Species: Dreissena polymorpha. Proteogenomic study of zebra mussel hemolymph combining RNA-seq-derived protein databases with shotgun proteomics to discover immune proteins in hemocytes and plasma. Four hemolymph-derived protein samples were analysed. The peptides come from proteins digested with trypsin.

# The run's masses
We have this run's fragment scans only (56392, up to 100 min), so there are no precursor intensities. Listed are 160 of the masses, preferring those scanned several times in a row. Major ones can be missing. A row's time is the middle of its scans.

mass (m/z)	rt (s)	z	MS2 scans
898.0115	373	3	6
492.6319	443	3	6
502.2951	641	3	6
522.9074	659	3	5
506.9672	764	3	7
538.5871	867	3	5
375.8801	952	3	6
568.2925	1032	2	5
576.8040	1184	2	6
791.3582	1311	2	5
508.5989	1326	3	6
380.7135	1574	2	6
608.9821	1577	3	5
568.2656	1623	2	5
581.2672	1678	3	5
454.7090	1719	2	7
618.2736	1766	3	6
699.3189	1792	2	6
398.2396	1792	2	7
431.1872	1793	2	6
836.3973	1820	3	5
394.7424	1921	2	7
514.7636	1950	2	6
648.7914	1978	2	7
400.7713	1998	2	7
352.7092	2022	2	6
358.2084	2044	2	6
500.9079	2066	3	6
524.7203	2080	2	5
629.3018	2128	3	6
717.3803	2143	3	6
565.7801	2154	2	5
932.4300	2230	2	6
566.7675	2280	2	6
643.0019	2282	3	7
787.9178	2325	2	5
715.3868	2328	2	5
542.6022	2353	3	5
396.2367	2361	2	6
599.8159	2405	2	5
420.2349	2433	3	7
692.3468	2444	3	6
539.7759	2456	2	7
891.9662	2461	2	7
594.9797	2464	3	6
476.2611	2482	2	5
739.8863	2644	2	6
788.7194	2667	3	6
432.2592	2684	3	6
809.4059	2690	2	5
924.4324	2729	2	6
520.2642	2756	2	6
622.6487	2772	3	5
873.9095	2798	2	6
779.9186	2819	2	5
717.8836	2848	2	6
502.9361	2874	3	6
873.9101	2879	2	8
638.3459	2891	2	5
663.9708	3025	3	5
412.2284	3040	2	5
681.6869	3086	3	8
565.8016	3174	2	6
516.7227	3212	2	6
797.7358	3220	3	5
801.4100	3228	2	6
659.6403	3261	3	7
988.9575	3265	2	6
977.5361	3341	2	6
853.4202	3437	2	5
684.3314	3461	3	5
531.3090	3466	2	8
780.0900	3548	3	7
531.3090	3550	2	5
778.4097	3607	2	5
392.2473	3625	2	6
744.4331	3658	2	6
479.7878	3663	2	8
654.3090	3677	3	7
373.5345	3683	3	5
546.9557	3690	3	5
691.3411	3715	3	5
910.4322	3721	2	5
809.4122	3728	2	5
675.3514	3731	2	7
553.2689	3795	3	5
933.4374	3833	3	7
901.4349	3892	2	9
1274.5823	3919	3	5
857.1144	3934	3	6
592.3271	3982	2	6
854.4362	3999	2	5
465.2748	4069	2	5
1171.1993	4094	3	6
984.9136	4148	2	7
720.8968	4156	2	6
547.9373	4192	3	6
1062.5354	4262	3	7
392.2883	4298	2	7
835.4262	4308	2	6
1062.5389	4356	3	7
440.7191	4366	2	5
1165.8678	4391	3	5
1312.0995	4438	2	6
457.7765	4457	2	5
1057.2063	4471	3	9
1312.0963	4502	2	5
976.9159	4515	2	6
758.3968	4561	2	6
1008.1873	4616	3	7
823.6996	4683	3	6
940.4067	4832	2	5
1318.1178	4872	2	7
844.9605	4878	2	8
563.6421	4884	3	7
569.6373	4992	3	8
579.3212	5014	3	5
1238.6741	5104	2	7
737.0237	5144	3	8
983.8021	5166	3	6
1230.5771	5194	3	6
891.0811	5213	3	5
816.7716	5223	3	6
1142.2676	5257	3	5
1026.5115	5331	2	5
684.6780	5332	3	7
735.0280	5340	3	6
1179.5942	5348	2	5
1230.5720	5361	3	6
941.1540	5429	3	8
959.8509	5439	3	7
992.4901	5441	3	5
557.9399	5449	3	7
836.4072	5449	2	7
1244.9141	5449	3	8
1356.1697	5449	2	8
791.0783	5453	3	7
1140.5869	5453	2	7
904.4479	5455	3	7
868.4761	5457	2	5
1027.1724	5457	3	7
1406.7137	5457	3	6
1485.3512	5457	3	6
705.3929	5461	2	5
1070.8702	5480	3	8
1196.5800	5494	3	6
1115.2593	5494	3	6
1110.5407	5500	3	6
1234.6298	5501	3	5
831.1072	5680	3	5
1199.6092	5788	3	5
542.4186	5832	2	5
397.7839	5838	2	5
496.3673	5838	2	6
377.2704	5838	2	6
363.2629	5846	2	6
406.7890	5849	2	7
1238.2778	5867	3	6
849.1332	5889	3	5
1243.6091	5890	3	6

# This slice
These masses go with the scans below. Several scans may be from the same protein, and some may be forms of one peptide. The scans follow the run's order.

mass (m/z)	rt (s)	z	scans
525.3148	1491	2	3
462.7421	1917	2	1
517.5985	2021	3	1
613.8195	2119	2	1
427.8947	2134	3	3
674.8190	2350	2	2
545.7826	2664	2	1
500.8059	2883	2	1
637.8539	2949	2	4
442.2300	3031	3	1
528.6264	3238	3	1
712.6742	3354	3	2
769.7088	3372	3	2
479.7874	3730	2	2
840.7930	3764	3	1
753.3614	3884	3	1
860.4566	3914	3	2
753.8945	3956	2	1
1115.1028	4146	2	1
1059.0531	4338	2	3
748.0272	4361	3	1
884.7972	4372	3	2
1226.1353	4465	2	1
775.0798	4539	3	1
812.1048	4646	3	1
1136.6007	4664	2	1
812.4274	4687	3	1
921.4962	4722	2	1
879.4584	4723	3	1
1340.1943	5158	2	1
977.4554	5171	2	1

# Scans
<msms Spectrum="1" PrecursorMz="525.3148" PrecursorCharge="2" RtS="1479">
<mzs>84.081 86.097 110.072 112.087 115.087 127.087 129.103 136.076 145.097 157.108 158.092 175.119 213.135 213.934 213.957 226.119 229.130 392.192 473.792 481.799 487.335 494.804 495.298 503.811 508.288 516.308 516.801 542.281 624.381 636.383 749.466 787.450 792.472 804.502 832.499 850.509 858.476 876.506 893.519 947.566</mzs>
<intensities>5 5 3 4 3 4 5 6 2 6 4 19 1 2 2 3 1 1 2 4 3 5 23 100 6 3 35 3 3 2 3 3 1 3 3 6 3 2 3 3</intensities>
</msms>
Proposed peptides:
* [Carbamyl]-RTLVKYAR, 0.25
* RTLVK[Carbamyl]YAR, 0.10
Protein: Uncharacterized protein (DPMN_037637, A0A9D4RQ01), if the peptide is right
Fragment assignments for the leading candidate:
84.081  immonium K-NH3
86.097  immonium L/I
112.087  immonium R-NH3
136.076  immonium Y
157.108  y1-H2O
158.092  y1-NH3
175.119  y1
229.130  y2-NH3
392.192  y3-NH3
495.298  b4-H2O
516.308  p-H2O++
516.801  p-NH3++
624.381  b5-NH3
636.383  y5
749.466  y6
787.450  b6-NH3
832.499  y7-H2O
850.509  y7
858.476  b7-NH3

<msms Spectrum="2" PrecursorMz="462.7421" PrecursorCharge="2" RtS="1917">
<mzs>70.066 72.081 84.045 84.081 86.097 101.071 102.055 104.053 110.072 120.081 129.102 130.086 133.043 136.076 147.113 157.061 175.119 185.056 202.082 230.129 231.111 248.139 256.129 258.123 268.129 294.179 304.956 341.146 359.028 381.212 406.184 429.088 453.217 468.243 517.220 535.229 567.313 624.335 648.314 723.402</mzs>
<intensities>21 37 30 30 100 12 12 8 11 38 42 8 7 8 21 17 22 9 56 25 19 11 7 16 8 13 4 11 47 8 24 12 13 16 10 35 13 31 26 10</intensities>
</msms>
Proposed peptides:
* SNVGVSSFK, 0.99
Protein: Uncharacterized protein (DPMN_059917, A0A9D4HH28)
Fragment assignments:
72.081  immonium V
84.081  immonium K-NH3
120.081  immonium F
129.102  y1-H2O
130.086  y1-NH3
147.113  y1
185.056  b2-NH3
202.082  b2
294.179  y2
341.146  b4-NH3
381.212  y3
468.243  y4
567.313  y5
624.335  y6
723.402  y7

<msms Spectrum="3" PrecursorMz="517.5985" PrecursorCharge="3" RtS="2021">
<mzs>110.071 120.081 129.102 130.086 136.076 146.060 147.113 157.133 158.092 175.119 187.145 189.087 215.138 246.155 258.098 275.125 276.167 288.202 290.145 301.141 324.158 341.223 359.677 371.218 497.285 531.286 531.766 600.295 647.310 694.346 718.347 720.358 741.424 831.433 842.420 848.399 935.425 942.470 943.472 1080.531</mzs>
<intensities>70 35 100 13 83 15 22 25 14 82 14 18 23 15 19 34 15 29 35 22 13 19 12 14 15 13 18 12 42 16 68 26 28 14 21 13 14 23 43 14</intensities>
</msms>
Proposed peptides:
* KEIADYIAGGKDDR, 0.90
Protein: IST1 homolog (DPMN_050532, A0A9D4CHE0)
Fragment assignments:
136.076  immonium Y
158.092  y1-NH3
175.119  y1
290.145  y2
324.158  y6++
359.677  y7++
647.310  y6
718.347  y7
720.358  b6
831.433  y8

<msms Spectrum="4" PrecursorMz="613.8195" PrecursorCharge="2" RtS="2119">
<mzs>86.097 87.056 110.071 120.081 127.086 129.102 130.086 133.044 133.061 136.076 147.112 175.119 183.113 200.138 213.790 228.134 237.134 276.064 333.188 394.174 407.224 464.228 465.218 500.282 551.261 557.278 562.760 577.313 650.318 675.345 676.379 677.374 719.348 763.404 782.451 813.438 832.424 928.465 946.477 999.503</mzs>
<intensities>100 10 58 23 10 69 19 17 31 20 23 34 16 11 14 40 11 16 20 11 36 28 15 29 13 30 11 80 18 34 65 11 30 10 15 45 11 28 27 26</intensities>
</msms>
Proposed peptides:
* LNADHVIMGTR, 0.99
Protein: UspA domain-containing protein (DPMN_121496, A0A9D4GTN8)
Fragment assignments:
86.097  immonium L/I
87.056  immonium N
110.071  immonium H
175.119  y1
200.138  a2
228.134  b2
237.134  int HV
333.188  y3
407.224  y7++
464.228  y4
551.261  b5
557.278  y10++
577.313  y5
650.318  b6
676.379  y6
763.404  b7
813.438  y7
928.465  y8
999.503  y9

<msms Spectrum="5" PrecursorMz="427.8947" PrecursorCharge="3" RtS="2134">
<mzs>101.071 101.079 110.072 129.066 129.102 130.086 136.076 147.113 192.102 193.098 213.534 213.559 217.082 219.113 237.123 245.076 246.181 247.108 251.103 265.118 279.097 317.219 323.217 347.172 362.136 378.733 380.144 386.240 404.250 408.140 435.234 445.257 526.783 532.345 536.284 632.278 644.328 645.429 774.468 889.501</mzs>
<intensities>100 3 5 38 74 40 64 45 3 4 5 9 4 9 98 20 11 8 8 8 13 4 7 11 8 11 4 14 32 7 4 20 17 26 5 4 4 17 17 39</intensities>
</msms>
Proposed peptides:
* GATYDEIKSAVK, 0.99
Protein: Glyceraldehyde-3-phosphate dehydrogenase (DPMN_123012, A0A9D4GTI0)
Fragment assignments:
101.071  a2
129.066  b2
129.102  y1-H2O
130.086  y1-NH3
136.076  immonium Y
147.113  y1
217.082  int DE-CO
237.123  int TY-CO
245.076  int DE
246.181  y2
247.108  int TY-H2O
251.103  int YD-CO
265.118  int TY
279.097  int YD
317.219  y3
323.217  y6++
362.136  int TYD-H2O
378.733  y7-H2O++
380.144  int TYD
386.240  y4-H2O
404.250  y4
408.140  int YDE
445.257  y8++
526.783  y9++
532.345  y5
645.429  y6
774.468  y7
889.501  y8

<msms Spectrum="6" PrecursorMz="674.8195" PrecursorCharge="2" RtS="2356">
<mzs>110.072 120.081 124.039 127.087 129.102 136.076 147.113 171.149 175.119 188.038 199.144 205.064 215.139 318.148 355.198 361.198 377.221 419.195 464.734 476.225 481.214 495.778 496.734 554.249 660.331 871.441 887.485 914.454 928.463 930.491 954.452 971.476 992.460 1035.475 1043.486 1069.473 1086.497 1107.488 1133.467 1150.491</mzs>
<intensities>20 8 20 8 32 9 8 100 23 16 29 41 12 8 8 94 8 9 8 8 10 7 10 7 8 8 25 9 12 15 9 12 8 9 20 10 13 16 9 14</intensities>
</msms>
Proposed peptides:
* VVDGPSM[Oxidation]K[Carbamyl]DWR, 0.50
* [Carbamyl]-VVDGPSM[Oxidation]KDWR, 0.25
Protein: Glyceraldehyde-3-phosphate dehydrogenase (DPMN_123012, A0A9D4GTI0), if the peptide is right
Fragment assignments for the leading candidate:
171.149  a2
175.119  y1
199.144  b2
361.198  y2
476.225  y3
481.214  y7-NH3++
971.476  y8-CH4SO
1035.475  y8
1086.497  y9-CH4SO
1133.467  y9-NH3
1150.491  y9

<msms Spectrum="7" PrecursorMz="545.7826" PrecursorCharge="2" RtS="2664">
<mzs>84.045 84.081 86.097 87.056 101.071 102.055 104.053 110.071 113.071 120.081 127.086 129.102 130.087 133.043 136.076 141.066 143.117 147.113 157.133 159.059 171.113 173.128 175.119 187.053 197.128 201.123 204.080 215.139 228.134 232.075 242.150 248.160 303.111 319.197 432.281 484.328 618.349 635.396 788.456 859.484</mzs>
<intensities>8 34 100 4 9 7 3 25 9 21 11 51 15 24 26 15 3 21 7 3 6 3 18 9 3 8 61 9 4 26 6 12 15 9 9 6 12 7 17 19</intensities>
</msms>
Proposed peptides:
* C[Carbamidomethyl]AAGLADLATK, 0.99
Protein: PCI domain-containing protein (DPMN_026944, A0A9D4LW45)
Fragment assignments:
84.081  immonium K-NH3
86.097  immonium L/I
129.102  y1-H2O
130.087  y1-NH3
133.043  a1
143.117  int GL-CO
147.113  y1
171.113  int GL
204.080  a2
232.075  b2
242.150  int AGL
248.160  y2
303.111  b3
319.197  y3
432.281  y4
618.349  y6
788.456  y8
859.484  y9

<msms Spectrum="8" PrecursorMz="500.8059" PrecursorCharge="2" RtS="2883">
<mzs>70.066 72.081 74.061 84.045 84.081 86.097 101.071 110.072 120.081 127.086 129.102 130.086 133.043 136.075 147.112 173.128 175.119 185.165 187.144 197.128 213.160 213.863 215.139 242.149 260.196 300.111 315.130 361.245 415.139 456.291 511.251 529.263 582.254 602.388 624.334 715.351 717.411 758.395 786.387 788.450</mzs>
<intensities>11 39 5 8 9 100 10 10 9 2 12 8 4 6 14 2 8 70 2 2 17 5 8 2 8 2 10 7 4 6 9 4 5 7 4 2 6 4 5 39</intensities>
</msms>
Proposed peptides:
* VIADQLTIK, 0.99
Protein: IST1 homolog (DPMN_050532, A0A9D4CHE0)
Fragment assignments:
72.081  immonium V
74.061  immonium T
84.045  immonium Q-NH3
84.081  immonium K-NH3
86.097  immonium L/I
101.071  immonium Q
129.102  y1-H2O
130.086  y1-NH3
147.112  y1
185.165  a2
187.144  int LT-CO
197.128  int LT-H2O
213.160  b2
215.139  int LT
242.149  int QL
260.196  y2
315.130  int ADQ
361.245  y3
602.388  y5
717.411  y6
788.450  y7

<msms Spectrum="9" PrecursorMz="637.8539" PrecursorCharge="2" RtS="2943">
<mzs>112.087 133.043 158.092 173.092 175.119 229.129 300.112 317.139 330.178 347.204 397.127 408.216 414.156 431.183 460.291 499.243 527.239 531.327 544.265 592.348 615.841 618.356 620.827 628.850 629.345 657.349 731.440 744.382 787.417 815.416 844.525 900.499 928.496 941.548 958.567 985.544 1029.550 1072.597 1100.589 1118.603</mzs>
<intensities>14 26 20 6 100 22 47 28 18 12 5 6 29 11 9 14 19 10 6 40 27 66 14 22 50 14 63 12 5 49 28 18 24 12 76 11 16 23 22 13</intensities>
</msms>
Proposed peptides:
* C[Carbamidomethyl]RNIISALTAR, 0.99
Protein: Uncharacterized protein (DPMN_037637, A0A9D4RQ01)
Fragment assignments:
112.087  immonium R-NH3
133.043  a1
158.092  y1-NH3
173.092  int TA
175.119  y1
229.129  y2-NH3
300.112  b2-NH3
317.139  b2
330.178  y3-NH3
347.204  y3
408.216  b7++
414.156  b3-NH3
431.183  b3
460.291  y4
527.239  b4-NH3
531.327  y5
544.265  b4
618.356  y6
628.850  p-H2O++
629.345  p-NH3++
657.349  b5
731.440  y7
744.382  b6
815.416  b7
844.525  y8
928.496  b8
941.548  y9-NH3
958.567  y9
1029.550  b9
1072.597  a10
1100.589  b10

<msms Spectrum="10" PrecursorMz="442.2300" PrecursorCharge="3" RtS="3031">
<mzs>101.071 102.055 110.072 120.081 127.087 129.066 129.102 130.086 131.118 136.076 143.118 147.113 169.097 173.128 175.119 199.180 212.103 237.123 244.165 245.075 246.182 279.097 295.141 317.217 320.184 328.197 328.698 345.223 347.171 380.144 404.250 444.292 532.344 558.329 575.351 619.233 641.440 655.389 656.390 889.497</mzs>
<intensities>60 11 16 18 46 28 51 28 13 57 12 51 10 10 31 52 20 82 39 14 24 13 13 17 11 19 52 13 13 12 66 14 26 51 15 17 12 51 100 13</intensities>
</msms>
Compared with scan 5, this peptide measures about 43.01 Da heavier. Recurring here: that scan's b2, y1, y2, y3 and y4. Shifted by that mass: scan 5's y5 to 575.351.
Proposed peptides:
* GATYDEIK[Carbamyl]SAVK, 0.90
Protein: Glyceraldehyde-3-phosphate dehydrogenase (DPMN_123012, A0A9D4GTI0)
Fragment assignments:
101.071  a2
102.055  immonium E
129.066  b2
129.102  y1-H2O
130.086  y1-NH3
136.076  immonium Y
147.113  y1
212.103  b3-H2O
246.182  y2
317.217  y3
380.144  int TYD
404.250  y4
558.329  y5-NH3
575.351  y5
619.233  b6-H2O

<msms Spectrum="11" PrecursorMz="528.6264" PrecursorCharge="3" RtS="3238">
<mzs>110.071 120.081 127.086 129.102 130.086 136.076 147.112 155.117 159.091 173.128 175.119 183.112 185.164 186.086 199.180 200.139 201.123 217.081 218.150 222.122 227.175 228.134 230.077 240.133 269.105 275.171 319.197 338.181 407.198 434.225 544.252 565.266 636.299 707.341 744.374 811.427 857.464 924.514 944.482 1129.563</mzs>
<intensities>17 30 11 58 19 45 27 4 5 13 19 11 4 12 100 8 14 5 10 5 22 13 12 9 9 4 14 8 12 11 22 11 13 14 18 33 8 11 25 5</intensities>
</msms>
Proposed peptides:
* LIINGQSITVHMEK selected as M+1, 0.95
Protein: Glyceraldehyde-3-phosphate dehydrogenase (DPMN_123012, A0A9D4GTI0)
Fragment assignments:
110.071  immonium H
129.102  y1-H2O
130.086  y1-NH3
147.112  y1
199.180  a2
227.175  b2
338.181  int TVH
407.198  y3
544.252  y4
744.374  y6
857.464  y7
944.482  y8
1129.563  y10

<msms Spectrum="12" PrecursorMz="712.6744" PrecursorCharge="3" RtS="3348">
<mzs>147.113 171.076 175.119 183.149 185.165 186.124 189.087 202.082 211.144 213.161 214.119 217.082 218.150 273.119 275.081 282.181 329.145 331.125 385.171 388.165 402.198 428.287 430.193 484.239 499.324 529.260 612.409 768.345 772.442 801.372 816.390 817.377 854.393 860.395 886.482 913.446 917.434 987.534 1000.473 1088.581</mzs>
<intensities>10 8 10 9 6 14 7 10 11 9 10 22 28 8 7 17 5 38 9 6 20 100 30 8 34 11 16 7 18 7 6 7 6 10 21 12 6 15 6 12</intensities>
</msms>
Proposed peptides:
* TDNVVSNASC[Carbamidomethyl]TTNC[Carbamidomethyl]LAPLAK, 0.99
Protein: Glyceraldehyde-3-phosphate dehydrogenase (DPMN_123012, A0A9D4GTI0)
Fragment assignments:
147.113  y1
183.149  int PL-CO
186.124  int NV-CO
189.087  a2
202.082  int SN
211.144  int PL
214.119  int NV
217.082  b2
218.150  y2
273.119  int SNA
275.081  int NC[Carbamidomethyl]
282.181  int LAP
329.145  int DNV
331.125  b3
388.165  int NC[Carbamidomethyl]L
402.198  a4
428.287  y4
430.193  b4
499.324  y5
529.260  b5
612.409  y6
772.442  y7
801.372  b8
886.482  y8
987.534  y9
1088.581  y10

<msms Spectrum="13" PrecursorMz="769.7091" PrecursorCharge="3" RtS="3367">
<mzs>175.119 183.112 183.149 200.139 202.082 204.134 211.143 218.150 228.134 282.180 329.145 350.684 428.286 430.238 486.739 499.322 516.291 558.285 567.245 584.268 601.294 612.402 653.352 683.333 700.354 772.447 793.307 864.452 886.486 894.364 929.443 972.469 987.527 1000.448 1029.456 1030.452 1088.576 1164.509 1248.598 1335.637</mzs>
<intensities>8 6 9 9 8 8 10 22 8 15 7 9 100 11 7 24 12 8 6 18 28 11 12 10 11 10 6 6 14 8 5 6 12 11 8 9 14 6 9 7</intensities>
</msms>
Relative to scan 12, this peptide measures about 171.10 Da heavier. Recurring here: that scan's y2, y4, y5, y6, y8, y9 and y10. Moved by the same mass: scan 12's b4 to 601.294 (b5 here), b5 to 700.354 (b6 here), b8 to 972.469 (b9 here).
Proposed peptides:
* [Carbamyl]-KTDNVVSNASC[Carbamidomethyl]TTNC[Carbamidomethyl]LAPLAK, 0.60
* K[Carbamyl]TDNVVSNASC[Carbamidomethyl]TTNC[Carbamidomethyl]LAPLAK, 0.30
Protein: Glyceraldehyde-3-phosphate dehydrogenase (DPMN_123012, A0A9D4GTI0)
Fragment assignments for the leading candidate:
183.149  int PL-CO
200.139  y2-H2O
202.082  int SN
211.143  int PL
218.150  y2
282.180  int LAP
329.145  int DNV
350.684  b6++
428.286  y4
486.739  b9++
499.322  y5
584.268  b5-NH3
601.294  b5
612.402  y6
683.333  b6-NH3
700.354  b6
886.486  y8
972.469  b9
987.527  y9
1088.576  y10
1248.598  y11
1335.637  y12

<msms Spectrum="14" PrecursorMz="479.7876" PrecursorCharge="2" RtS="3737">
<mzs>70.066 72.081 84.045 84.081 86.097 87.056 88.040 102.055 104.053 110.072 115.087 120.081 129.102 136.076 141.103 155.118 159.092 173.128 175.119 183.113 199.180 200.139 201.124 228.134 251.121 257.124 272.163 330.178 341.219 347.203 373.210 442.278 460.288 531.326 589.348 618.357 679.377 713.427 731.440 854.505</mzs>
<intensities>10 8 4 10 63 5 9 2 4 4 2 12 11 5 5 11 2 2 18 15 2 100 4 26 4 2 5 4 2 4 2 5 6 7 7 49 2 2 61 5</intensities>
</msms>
Compared with scan 9, the neutral mass is about 316.13 Da lighter. Recurring here: scan 9's y1, y3, y4, y5, y6 and y7. Moved by the same mass: scan 9's b4 to 228.134 (b2 here), b5 to 341.219 (b3 here).
Proposed peptides:
* NIISALTAR, 0.99
Protein: Uncharacterized protein (DPMN_037637, A0A9D4RQ01)
Fragment assignments:
86.097  immonium L/I
87.056  a1
173.128  int IS-CO
175.119  y1
183.113  int IS-H2O
200.139  a2
201.124  int IS
228.134  b2
272.163  int ISA
330.178  y3-NH3
341.219  b3
347.203  y3
373.210  int SALT
442.278  y4-H2O
460.288  y4
531.326  y5
618.357  y6
731.440  y7

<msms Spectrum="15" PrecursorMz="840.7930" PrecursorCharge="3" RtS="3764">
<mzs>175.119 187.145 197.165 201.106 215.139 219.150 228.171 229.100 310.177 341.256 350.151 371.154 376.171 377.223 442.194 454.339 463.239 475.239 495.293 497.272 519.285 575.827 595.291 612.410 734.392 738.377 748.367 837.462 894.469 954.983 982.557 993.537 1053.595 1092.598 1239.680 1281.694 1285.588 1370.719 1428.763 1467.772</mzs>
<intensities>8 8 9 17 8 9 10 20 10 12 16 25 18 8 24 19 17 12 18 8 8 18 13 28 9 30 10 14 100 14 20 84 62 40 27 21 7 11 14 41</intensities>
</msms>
Proposed peptides:
* KVIISAPSADAPMFVVGVNEGKYK, 0.99
Protein: Glyceraldehyde-3-phosphate dehydrogenase (DPMN_123012, A0A9D4GTI0)
Fragment assignments:
201.106  int PM-CO
228.171  b2
229.100  int PM
310.177  y2
341.256  b3
371.154  int PSAD
376.171  int PMF
442.194  int PSADA
454.339  b4
475.239  int PMFV
495.293  y4
497.272  y9++
575.827  b12++
612.410  b6
734.392  y13++
738.377  y6
894.469  y8
954.983  y18++
982.557  b10
993.537  y9
1053.595  b11
1092.598  y10
1239.680  y11
1281.694  b13
1370.719  y12
1428.763  b14
1467.772  y13

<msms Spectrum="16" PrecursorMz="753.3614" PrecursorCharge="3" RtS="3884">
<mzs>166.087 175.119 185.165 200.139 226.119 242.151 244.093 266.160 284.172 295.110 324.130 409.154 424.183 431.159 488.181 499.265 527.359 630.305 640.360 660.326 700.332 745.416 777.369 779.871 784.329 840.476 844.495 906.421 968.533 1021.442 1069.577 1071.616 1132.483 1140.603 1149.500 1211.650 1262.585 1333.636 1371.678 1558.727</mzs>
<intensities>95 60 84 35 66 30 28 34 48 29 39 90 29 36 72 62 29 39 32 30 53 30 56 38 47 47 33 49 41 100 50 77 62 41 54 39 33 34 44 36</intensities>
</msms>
Proposed peptides:
* LVGPM[Oxidation]ADPQALQDEFMSQHK, 0.99
Protein: UspA domain-containing protein (DPMN_121496, A0A9D4GTN8)
Fragment assignments:
185.165  a2
266.160  y2-H2O
284.172  y2
431.159  int PM[Oxidation]AD
499.265  y4
630.305  y5
700.332  b7
777.369  y6
779.871  y13++
906.421  y7
1021.442  y8
1132.483  y9-NH3
1149.500  y9
1262.585  y10
1333.636  y11
1558.727  y13
Further peaks fit a co-eluting peptide: VM[Oxidation]SAQNELC[Carbamidomethyl]AATQSLSQHLR, 3+, precursor 754.03. Ions: y1 175.119, y8 968.533, y9 1069.577, y11 1211.650, y12 1371.678

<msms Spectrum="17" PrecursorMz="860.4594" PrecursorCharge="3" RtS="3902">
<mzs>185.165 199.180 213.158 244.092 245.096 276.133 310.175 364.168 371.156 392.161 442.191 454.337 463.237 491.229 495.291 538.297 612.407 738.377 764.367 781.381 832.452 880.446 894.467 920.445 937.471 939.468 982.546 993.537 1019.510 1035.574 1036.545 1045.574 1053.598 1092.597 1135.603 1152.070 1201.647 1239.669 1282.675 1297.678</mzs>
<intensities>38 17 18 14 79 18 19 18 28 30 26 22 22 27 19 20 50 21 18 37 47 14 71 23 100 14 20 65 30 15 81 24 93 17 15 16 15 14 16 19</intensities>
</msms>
Compared with scan 15, the neutral mass is about 59.00 Da heavier. Shared peaks include that scan's b4, b6, b10, b11 and y2.
Proposed peptides:
* KVIISAPSADAPM[Oxidation]FVVGVNEGK[Carbamyl]YK, 0.90
Protein: Glyceraldehyde-3-phosphate dehydrogenase (DPMN_123012, A0A9D4GTI0)
Fragment assignments:
185.165  int VI-CO
213.158  int VI
244.092  int NE
245.096  int PM[Oxidation]
310.175  y2
371.156  int PSAD
392.161  int PM[Oxidation]F
442.191  int PSADA
454.337  b4
491.229  int PM[Oxidation]FV
538.297  y4
612.407  b6
781.381  y6
880.446  y7
920.445  y8-NH3
937.471  y8
982.546  b10
1019.510  y9-NH3
1035.574  b11-H2O
1036.545  y9
1053.598  b11
1135.603  y10
1282.675  y11
1297.678  b13

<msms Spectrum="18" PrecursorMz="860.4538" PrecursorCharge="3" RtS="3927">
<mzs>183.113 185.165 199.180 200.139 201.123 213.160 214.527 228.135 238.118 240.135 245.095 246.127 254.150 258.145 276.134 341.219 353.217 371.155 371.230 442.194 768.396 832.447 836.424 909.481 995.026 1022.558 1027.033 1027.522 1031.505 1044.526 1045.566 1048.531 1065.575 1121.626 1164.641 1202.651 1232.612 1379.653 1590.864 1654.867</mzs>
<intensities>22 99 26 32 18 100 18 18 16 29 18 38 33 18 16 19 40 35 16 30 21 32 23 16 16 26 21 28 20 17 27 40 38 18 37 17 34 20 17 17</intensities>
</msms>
Proposed peptides:
* VIISAPSADAPM[Oxidation]FVVGVNEGKYK[Carbamyl]K, 0.20
* VIISAPSADAPM[Oxidation]FVVGVNEGK[Carbamyl]YKK, 0.15
Protein: Glyceraldehyde-3-phosphate dehydrogenase (DPMN_123012, A0A9D4GTI0), if the peptide is right
Fragment assignments for the leading candidate:
185.165  a2
213.160  b2
371.155  int PSAD
442.194  int PSADA
909.481  y7
1022.558  b11
1048.531  y19++
1065.575  y9
1164.641  y10
1590.864  y14-CH4SO
1654.867  y14

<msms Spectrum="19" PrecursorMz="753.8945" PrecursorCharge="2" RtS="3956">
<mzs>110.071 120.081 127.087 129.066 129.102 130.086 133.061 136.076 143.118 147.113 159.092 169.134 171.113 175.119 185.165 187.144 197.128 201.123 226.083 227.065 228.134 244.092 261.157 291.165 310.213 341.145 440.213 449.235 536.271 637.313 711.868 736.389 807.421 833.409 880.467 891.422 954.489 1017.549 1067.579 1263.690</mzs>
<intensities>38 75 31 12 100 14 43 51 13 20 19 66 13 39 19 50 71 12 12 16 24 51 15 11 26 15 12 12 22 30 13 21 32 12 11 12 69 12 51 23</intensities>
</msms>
Proposed peptides:
* DQPVIFAVTSGTSGK, 0.99
Protein: Uncharacterized protein (DPMN_108608, A0A9D4QM87)
Fragment assignments:
120.081  immonium F
129.102  y1-H2O
130.086  y1-NH3
143.118  int AV-CO
147.113  y1
169.134  int PV-CO
171.113  int AV
197.128  int PV
201.123  int VT
226.083  b2-H2O
227.065  b2-NH3
244.092  b2
261.157  int IF
291.165  y3
310.213  int PVI
341.145  b3
440.213  b4
449.235  y5
536.271  y6
637.313  y7
736.389  y8
807.421  y9
954.489  y10
1067.579  y11
1263.690  y13

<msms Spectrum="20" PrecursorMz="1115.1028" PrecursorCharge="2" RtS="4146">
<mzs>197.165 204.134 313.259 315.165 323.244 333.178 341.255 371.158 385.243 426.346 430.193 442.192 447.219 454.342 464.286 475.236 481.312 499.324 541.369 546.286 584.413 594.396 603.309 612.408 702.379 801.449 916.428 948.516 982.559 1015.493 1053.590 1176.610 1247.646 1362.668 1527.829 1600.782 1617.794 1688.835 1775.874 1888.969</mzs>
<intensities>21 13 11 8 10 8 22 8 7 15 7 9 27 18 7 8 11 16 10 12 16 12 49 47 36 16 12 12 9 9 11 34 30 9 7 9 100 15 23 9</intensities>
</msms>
Against scan 15, the neutral mass is about 291.17 Da lighter. The peaks in common include scan 15's b3, b4, b6, b10 and b11. Shifted by that mass: scan 15's y6 to 447.219 (y4 here), y8 to 603.309 (y6 here), y9 to 702.379 (y7 here), y10 to 801.449 (y8 here), y11 to 948.516 (y9 here).
Proposed peptides:
* KVIISAPSADAPMFVVGVNEGK, 0.99
Protein: Glyceraldehyde-3-phosphate dehydrogenase (DPMN_123012, A0A9D4GTI0)
Fragment assignments:
204.134  y2
313.259  a3
315.165  y3-H2O
323.244  b3-H2O
333.178  y3
341.255  b3
371.158  int PSAD
385.243  int IISA
426.346  a4
430.193  y4-NH3
442.192  int PSADA
447.219  y4
454.342  b4
475.236  int PMFV
541.369  b5
546.286  y5
584.413  a6
594.396  b6-H2O
603.309  y6
612.408  b6
702.379  y7
801.449  y8
948.516  y9
982.559  b10
1053.590  b11
1176.610  y11
1247.646  y12
1362.668  y13
1527.829  b15
1600.782  y16-NH3
1617.794  y16
1688.835  y17
1775.874  y18
1888.969  y19

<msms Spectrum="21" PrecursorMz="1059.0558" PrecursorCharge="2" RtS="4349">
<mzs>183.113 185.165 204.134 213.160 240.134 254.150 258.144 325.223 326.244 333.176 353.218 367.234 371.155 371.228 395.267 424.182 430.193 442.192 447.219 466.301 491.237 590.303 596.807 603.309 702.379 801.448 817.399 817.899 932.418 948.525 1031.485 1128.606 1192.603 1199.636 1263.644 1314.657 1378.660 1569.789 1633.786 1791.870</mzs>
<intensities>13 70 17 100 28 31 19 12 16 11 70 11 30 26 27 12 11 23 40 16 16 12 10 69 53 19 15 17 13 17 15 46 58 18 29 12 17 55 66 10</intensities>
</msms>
Compared with scan 20, the neutral mass is about 112.09 Da lighter. Recurring here: scan 20's y2, y3, y4, y6, y7, y8 and y9.
Proposed peptides:
* VIISAPSADAPM[Oxidation]FVVGVNEGK, 0.99
Protein: Glyceraldehyde-3-phosphate dehydrogenase (DPMN_123012, A0A9D4GTI0)
Fragment assignments:
185.165  a2
204.134  y2
213.160  b2
326.244  b3
333.176  y3
371.155  int PSAD
395.267  b4-H2O
430.193  y4-NH3
442.192  int PSADA
447.219  y4
466.301  b5-H2O
590.303  int PM[Oxidation]FVV
596.807  y11++
603.309  y6
702.379  y7
801.448  y8
817.399  y16++
817.899  y16++ M+1
948.525  y9
1128.606  y11-CH4SO
1192.603  y11
1199.636  y12-CH4SO
1263.644  y12
1378.660  y13
1569.789  y16-CH4SO
1633.786  y16
1791.870  y18

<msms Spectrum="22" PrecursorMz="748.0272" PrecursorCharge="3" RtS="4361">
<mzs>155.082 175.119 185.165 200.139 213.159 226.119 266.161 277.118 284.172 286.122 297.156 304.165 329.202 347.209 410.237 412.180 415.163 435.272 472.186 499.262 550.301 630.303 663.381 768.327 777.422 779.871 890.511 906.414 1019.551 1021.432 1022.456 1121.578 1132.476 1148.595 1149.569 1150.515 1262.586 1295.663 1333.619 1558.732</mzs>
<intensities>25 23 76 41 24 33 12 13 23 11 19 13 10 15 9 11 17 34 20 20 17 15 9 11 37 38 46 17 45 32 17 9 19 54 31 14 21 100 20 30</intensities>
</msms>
Against scan 16, this peptide measures about 16.00 Da lighter. Recurring here: that scan's y4, y5, y7, y8, y10, y11, y13 and y13++.
Proposed peptides:
* LVGPMADPQALQDEFMSQHK, 0.90
Protein: UspA domain-containing protein (DPMN_121496, A0A9D4GTN8)
Fragment assignments:
185.165  a2
213.159  b2
266.161  y2-H2O
284.172  y2
286.122  int GPM
297.156  int PQA
410.237  int PQAL
412.180  int ADPQ
415.163  int PMAD
499.262  y4
630.303  y5
779.871  y13++
906.414  y7
1021.432  y8
1132.476  y9-NH3
1262.586  y10
1333.619  y11
1558.732  y13
Further peaks fit a co-eluting peptide: AKFEELNIDLFR, 2+, precursor 747.90. Ions: y1 175.119, b2 200.139, b3 347.209, y3 435.272, y4 550.301, y5 663.381, y6 777.422, y7 890.511, y8 1019.551, y9 1148.595, y10 1295.663

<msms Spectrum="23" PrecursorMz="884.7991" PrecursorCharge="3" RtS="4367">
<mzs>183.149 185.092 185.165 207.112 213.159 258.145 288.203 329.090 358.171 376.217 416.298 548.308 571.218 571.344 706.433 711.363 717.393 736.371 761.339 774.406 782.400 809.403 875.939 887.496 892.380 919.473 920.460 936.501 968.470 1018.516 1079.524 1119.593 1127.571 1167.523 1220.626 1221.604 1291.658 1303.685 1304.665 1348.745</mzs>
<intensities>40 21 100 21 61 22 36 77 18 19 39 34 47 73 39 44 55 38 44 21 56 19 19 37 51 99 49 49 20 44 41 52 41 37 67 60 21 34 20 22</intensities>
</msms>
Proposed peptides:
* VINDKFGIVEGLM[Oxidation]TTVHAYTATQK, 0.99
Protein: Glyceraldehyde-3-phosphate dehydrogenase (DPMN_123012, A0A9D4GTI0)
Fragment assignments:
185.165  a2
213.159  b2
258.145  y2-NH3
358.171  int NDK
376.217  y3
548.308  y5
711.363  y6
717.393  b6
774.406  b7
782.400  y7
809.403  b15-NH3++
887.496  b8
919.473  y8
1018.516  y9
1119.593  y10
1220.626  y11

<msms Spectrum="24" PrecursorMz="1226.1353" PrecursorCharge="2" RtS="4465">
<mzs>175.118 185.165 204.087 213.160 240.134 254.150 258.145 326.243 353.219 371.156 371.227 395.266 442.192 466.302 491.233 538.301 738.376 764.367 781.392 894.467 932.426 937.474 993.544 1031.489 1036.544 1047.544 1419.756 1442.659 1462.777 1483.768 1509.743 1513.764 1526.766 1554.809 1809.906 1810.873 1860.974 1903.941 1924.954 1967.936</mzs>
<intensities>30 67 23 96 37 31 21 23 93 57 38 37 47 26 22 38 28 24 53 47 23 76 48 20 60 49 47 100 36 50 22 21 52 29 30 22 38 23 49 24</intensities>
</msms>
Proposed peptides:
* VIISAPSADAPM[Oxidation]FVVGVNEGK[Carbamyl]YK, 0.35
Protein: Glyceraldehyde-3-phosphate dehydrogenase (DPMN_123012, A0A9D4GTI0), if the peptide is right
Fragment assignments:
185.165  a2
213.160  b2
326.243  b3
371.156  int PSAD
395.266  b4-H2O
442.192  int PSADA
466.302  b5-H2O
491.233  int PM[Oxidation]FV
538.301  y4
764.367  y6-NH3
781.392  y6
937.474  y8
1036.544  y9
1462.777  y13-CH4SO
1509.743  y13-NH3
1526.766  y13
1967.936  y18

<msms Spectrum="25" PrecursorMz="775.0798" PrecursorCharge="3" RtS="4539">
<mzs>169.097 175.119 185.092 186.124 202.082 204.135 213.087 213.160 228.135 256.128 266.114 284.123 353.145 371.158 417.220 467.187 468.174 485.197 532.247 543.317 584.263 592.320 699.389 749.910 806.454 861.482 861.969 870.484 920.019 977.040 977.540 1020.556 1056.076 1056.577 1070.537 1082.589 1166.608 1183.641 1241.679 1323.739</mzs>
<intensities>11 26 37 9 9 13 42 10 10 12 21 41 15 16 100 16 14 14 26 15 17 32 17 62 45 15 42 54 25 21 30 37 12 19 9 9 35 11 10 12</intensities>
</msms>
Proposed peptides:
* DPASNVQITTIPWIVRN[Deamidated]NQR, 0.85
* DPASNVQITTIPWIVRNNQ[Deamidated]R, 0.05
* DPASNVQITTIPWIVRNN[Deamidated]QR, 0.05
Protein: Uncharacterized protein (DPMN_037637, A0A9D4RQ01)
Fragment assignments for the leading candidate:
169.097  int PA
175.119  y1
185.092  a2
202.082  int SN
213.087  b2
213.160  int IV
228.135  int VQ
256.128  a3
266.114  b3-H2O
284.123  b3
353.145  b4-H2O
371.158  b4
417.220  y3
467.187  b5-H2O
468.174  b5-NH3
485.197  b5
532.247  y4
584.263  b6
592.320  y9++
699.389  y11++
749.910  y12++
806.454  y13++
861.482  y14-H2O++
861.969  y14-NH3++
870.484  y14++
920.019  y15++
977.040  y16++
977.540  y16++ M+1
1020.556  y17++
1056.076  y18++
1056.577  y18++ M+1
1166.608  y9-NH3
1183.641  y9

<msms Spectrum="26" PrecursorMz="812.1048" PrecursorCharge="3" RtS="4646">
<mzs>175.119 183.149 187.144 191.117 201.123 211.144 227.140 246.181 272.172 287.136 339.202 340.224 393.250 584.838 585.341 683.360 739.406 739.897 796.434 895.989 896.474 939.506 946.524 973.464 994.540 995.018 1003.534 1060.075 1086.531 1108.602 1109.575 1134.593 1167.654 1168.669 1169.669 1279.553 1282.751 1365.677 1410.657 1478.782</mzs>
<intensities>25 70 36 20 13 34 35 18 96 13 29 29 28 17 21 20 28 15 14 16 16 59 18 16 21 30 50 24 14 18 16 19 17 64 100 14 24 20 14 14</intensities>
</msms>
Proposed peptides:
* FAPLQSAQIIGTTREDVVDFVK, 0.90
Protein: Pyridoxal-dependent decarboxylase domain-containing protein 1 (DPMN_026823, A0A9D4LU58)
Fragment assignments:
191.117  a2
246.181  y2
287.136  int QSA
339.202  int PLQ
393.250  y3
683.360  y12++
739.406  y20+++
739.897  y13++
796.434  y14++
895.989  y16++
939.506  y17++
995.018  y18-NH3++
1003.534  y18++
1060.075  y19++
1108.602  y20++
1478.782  y13

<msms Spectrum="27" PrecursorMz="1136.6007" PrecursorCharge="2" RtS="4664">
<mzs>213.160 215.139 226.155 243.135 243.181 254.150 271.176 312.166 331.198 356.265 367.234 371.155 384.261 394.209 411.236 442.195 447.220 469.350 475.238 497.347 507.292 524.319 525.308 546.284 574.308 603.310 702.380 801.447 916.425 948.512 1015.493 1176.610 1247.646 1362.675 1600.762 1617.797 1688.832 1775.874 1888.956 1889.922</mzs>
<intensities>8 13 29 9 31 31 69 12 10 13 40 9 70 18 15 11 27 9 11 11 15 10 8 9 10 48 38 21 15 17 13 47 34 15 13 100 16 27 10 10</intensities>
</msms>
Against scan 20, this peptide measures about 43.00 Da heavier. The peaks in common include that scan's y9, y11, y12, y13, y16, y17, y18 and y19. Shifted by that mass: that scan's b3 to 384.261, b4 to 497.347.
Proposed peptides:
* K[Carbamyl]VIISAPSADAPMFVVGVNEGK, 0.90
Protein: Glyceraldehyde-3-phosphate dehydrogenase (DPMN_123012, A0A9D4GTI0)
Fragment assignments:
213.160  int VI
243.181  a2
254.150  b2-NH3
271.176  b2
356.265  a3
367.234  b3-NH3
371.155  int PSAD
384.261  b3
442.195  int PSADA
447.220  y4
469.350  a4
475.238  int PMFV
497.347  b4
546.284  y5
574.308  int PMFVV
603.310  y6
702.380  y7
801.447  y8
948.512  y9
1176.610  y11
1247.646  y12
1362.675  y13
1600.762  y16-NH3
1617.797  y16
1688.832  y17
1775.874  y18
1888.956  y19

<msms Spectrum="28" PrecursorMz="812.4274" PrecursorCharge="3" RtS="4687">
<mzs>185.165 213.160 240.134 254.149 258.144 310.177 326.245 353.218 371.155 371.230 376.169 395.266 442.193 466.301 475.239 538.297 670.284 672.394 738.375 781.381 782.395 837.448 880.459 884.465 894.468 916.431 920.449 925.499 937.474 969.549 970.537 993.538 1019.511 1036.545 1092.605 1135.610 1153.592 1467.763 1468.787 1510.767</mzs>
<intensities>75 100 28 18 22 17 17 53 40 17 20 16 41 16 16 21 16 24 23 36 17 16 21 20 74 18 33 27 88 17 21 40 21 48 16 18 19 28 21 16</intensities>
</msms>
Against scan 17, the neutral mass is about 144.10 Da lighter. Shared peaks include scan 17's y2, y4, y6, y7, y8, y9 and y10. Shifted by that mass: that scan's b13 to 1153.592 (b12 here).
Proposed peptides:
* VIISAPSADAPMFVVGVNEGK[Carbamyl]YK, 0.90
Protein: Glyceraldehyde-3-phosphate dehydrogenase (DPMN_123012, A0A9D4GTI0)
Fragment assignments:
185.165  a2
213.160  b2
310.177  y2
326.245  b3
371.155  int PSAD
376.169  int PMF
395.266  b4-H2O
442.193  int PSADA
466.301  b5-H2O
475.239  int PMFV
538.297  y4
781.381  y6
782.395  y14-H2O++
880.459  y7
920.449  y8-NH3
925.499  b10
937.474  y8
1019.511  y9-NH3
1036.545  y9
1135.610  y10
1153.592  b12
1510.767  y13

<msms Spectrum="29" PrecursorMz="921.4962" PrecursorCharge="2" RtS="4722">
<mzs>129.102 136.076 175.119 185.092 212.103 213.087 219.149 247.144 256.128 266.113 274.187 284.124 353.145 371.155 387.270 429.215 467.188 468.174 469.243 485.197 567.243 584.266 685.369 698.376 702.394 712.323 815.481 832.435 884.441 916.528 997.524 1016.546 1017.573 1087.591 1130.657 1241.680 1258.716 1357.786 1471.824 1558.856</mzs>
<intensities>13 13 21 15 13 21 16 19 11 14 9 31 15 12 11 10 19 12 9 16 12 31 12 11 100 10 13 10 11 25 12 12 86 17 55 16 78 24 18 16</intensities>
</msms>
Relative to scan 25, this peptide measures about 481.24 Da lighter. Shared peaks include scan 25's b2, b3, b4, b5, b6 and y1. Moved by the same mass: that scan's y9 to 702.394 (y5 here).
Proposed peptides:
* DPASNVQITTIPW[Dioxidation]IVR, 0.90
Protein: Uncharacterized protein (DPMN_037637, A0A9D4RQ01)
Fragment assignments:
175.119  y1
185.092  a2
213.087  b2
256.128  a3
266.113  b3-H2O
274.187  y2
284.124  b3
353.145  b4-H2O
371.155  b4
387.270  y3
429.215  int IPW[Dioxidation]
467.188  b5-H2O
468.174  b5-NH3
469.243  int PASNV
485.197  b5
567.243  b6-NH3
584.266  b6
685.369  y5-NH3
702.394  y5
712.323  b7
815.481  y6
916.528  y7
1017.573  y8
1130.657  y9
1241.680  y10-NH3
1258.716  y10
1357.786  y11
1471.824  y12
1558.856  y13

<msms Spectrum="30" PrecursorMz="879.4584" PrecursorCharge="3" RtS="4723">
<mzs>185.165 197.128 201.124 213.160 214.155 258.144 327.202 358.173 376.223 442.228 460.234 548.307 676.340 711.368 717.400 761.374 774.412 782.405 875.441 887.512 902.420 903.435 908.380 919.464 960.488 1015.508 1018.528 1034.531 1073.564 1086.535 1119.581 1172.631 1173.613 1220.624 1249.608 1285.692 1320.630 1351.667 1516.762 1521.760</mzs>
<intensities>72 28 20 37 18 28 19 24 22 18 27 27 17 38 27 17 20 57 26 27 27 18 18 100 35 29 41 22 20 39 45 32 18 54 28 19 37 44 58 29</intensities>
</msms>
Against scan 23, the neutral mass is about 16.02 Da lighter. Shared peaks include scan 23's y3, y5, y6, y7, y8, y9, y10 and y11.
Proposed peptides:
* VINDKFGIVEGLMTTVHAYTATQK, 0.90
Protein: Glyceraldehyde-3-phosphate dehydrogenase (DPMN_123012, A0A9D4GTI0)
Fragment assignments:
185.165  a2
201.124  int TV
213.160  b2
258.144  y2-NH3
327.202  b3
358.173  int NDK
376.223  y3
442.228  b4
460.234  y8++
548.307  y5
676.340  y12++
711.368  y6
717.400  b6
774.412  b7
782.405  y7
875.441  y16++
887.512  b8
902.420  y8-NH3
919.464  y8
960.488  y18++
1018.528  y9
1119.581  y10
1172.631  b11
1220.624  y11
1285.692  b12
1351.667  y12
1521.760  y14

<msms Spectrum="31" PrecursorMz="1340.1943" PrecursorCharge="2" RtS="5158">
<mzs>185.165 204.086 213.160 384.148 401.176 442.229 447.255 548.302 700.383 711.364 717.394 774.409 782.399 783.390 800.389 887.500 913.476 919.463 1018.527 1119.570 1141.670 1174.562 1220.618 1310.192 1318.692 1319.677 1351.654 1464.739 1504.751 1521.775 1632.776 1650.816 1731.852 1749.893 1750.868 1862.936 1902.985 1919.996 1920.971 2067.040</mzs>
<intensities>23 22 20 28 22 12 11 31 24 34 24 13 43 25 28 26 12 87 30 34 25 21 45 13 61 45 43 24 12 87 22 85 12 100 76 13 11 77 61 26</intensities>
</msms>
Proposed peptides: no peptide assigned

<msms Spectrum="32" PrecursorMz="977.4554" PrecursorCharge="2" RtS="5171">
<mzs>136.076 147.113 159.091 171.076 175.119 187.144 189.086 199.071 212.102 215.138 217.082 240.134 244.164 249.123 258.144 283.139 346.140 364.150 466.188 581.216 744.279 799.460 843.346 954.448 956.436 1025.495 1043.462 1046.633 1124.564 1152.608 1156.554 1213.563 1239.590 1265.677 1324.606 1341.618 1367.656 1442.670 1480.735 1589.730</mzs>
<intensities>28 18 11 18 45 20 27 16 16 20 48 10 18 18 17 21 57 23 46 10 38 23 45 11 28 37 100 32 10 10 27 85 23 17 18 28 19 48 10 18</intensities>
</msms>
Proposed peptides:
* DTFFTQGISIVYDC[Carbamidomethyl]MR selected as M+1, 0.99
Protein: Uncharacterized protein (DPMN_108608, A0A9D4QM87)
Fragment assignments:
136.076  immonium Y
175.119  y1
189.086  a2
199.071  b2-H2O
217.082  b2
240.134  int GIS-H2O
249.123  int TF
258.144  int GIS
346.140  b3-H2O
364.150  b3
466.188  y3
581.216  y4
744.279  y5
843.346  y6
956.436  y7
1043.462  y8
1156.554  y9
1213.563  y10
1324.606  y11-NH3
1341.618  y11
1442.670  y12
1589.730  y13

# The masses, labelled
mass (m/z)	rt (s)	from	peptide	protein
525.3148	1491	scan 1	[Carbamyl]-RTLVKYAR (only a guess)	Uncharacterized protein (A0A9D4RQ01), if the peptide is right
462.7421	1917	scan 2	SNVGVSSFK	Uncharacterized protein (A0A9D4HH28)
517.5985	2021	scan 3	KEIADYIAGGKDDR	IST1 homolog (A0A9D4CHE0)
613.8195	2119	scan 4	LNADHVIMGTR	UspA domain-containing protein (A0A9D4GTN8)
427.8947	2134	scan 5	GATYDEIKSAVK	Glyceraldehyde-3-phosphate dehydrogenase (A0A9D4GTI0)
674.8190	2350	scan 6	VVDGPSM[Oxidation]K[Carbamyl]DWR (uncertain)	Glyceraldehyde-3-phosphate dehydrogenase (A0A9D4GTI0), if the peptide is right
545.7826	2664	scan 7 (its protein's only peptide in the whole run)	C[Carbamidomethyl]AAGLADLATK	PCI domain-containing protein (A0A9D4LW45) (rests on one peptide)
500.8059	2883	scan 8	VIADQLTIK	IST1 homolog (A0A9D4CHE0)
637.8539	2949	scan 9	C[Carbamidomethyl]RNIISALTAR	Uncharacterized protein (A0A9D4RQ01)
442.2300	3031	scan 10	GATYDEIK[Carbamyl]SAVK	Glyceraldehyde-3-phosphate dehydrogenase (A0A9D4GTI0)
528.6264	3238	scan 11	LIINGQSITVHMEK selected as M+1	Glyceraldehyde-3-phosphate dehydrogenase (A0A9D4GTI0)
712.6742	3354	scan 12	TDNVVSNASC[Carbamidomethyl]TTNC[Carbamidomethyl]LAPLAK	Glyceraldehyde-3-phosphate dehydrogenase (A0A9D4GTI0)
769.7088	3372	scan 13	[Carbamyl]-KTDNVVSNASC[Carbamidomethyl]TTNC[Carbamidomethyl]LAPLAK (site uncertain)	Glyceraldehyde-3-phosphate dehydrogenase (A0A9D4GTI0)
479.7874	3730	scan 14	NIISALTAR	Uncharacterized protein (A0A9D4RQ01)
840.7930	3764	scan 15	KVIISAPSADAPMFVVGVNEGKYK	Glyceraldehyde-3-phosphate dehydrogenase (A0A9D4GTI0)
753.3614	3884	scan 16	LVGPM[Oxidation]ADPQALQDEFMSQHK	UspA domain-containing protein (A0A9D4GTN8)
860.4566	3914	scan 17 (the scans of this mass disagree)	KVIISAPSADAPM[Oxidation]FVVGVNEGK[Carbamyl]YK	Glyceraldehyde-3-phosphate dehydrogenase (A0A9D4GTI0)
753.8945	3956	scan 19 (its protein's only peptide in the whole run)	DQPVIFAVTSGTSGK	Uncharacterized protein (A0A9D4QM87) (rests on one peptide)
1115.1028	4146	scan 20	KVIISAPSADAPMFVVGVNEGK	Glyceraldehyde-3-phosphate dehydrogenase (A0A9D4GTI0)
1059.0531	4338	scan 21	VIISAPSADAPM[Oxidation]FVVGVNEGK	Glyceraldehyde-3-phosphate dehydrogenase (A0A9D4GTI0)
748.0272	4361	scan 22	LVGPMADPQALQDEFMSQHK	UspA domain-containing protein (A0A9D4GTN8)
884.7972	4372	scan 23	VINDKFGIVEGLM[Oxidation]TTVHAYTATQK	Glyceraldehyde-3-phosphate dehydrogenase (A0A9D4GTI0)
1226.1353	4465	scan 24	VIISAPSADAPM[Oxidation]FVVGVNEGK[Carbamyl]YK (only a guess)	Glyceraldehyde-3-phosphate dehydrogenase (A0A9D4GTI0), if the peptide is right
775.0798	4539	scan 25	DPASNVQITTIPWIVRN[Deamidated]NQR (site uncertain)	Uncharacterized protein (A0A9D4RQ01)
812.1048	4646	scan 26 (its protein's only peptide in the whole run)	FAPLQSAQIIGTTREDVVDFVK	Pyridoxal-dependent decarboxylase domain-containing protein 1 (A0A9D4LU58) (rests on one peptide)
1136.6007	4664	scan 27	K[Carbamyl]VIISAPSADAPMFVVGVNEGK	Glyceraldehyde-3-phosphate dehydrogenase (A0A9D4GTI0)
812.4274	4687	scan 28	VIISAPSADAPMFVVGVNEGK[Carbamyl]YK	Glyceraldehyde-3-phosphate dehydrogenase (A0A9D4GTI0)
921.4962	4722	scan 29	DPASNVQITTIPW[Dioxidation]IVR	Uncharacterized protein (A0A9D4RQ01)
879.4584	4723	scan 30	VINDKFGIVEGLMTTVHAYTATQK	Glyceraldehyde-3-phosphate dehydrogenase (A0A9D4GTI0)
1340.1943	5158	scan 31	unknown	-
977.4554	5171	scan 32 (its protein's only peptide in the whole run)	DTFFTQGISIVYDC[Carbamidomethyl]MR selected as M+1	Uncharacterized protein (A0A9D4QM87) (rests on one peptide)

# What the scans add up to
- Scans 3 and 8: 2 peptides of IST1 homolog (DPMN_050532, A0A9D4CHE0). These scans cover residues 38-51 and 119-127 of its 361 residues.
- Scans 4, 16 and 22: 2 peptides of UspA domain-containing protein (DPMN_121496, A0A9D4GTN8). These scans cover residues 3-22 and 63-73 of its 107 residues.
- Scans 5, 10, 11, 12, 13, 15, 17, 20, 21, 23, 27, 28 and 30: 9 peptides of Glyceraldehyde-3-phosphate dehydrogenase (DPMN_123012, A0A9D4GTI0). These scans cover residues 67-80, 118-186 and 252-263 of its 337 residues. Scans 6, 18 and 24 may belong here too.
- Scans 9, 14, 25 and 29: 4 peptides of Uncharacterized protein (DPMN_037637, A0A9D4RQ01). These scans cover residues 74-104 of its 129 residues. Scan 1 may belong here too.
- Scans 19 and 32: 2 peptides of Uncharacterized protein (DPMN_108608, A0A9D4QM87). These scans cover residues 98-112 and 124-139 of its 571 residues.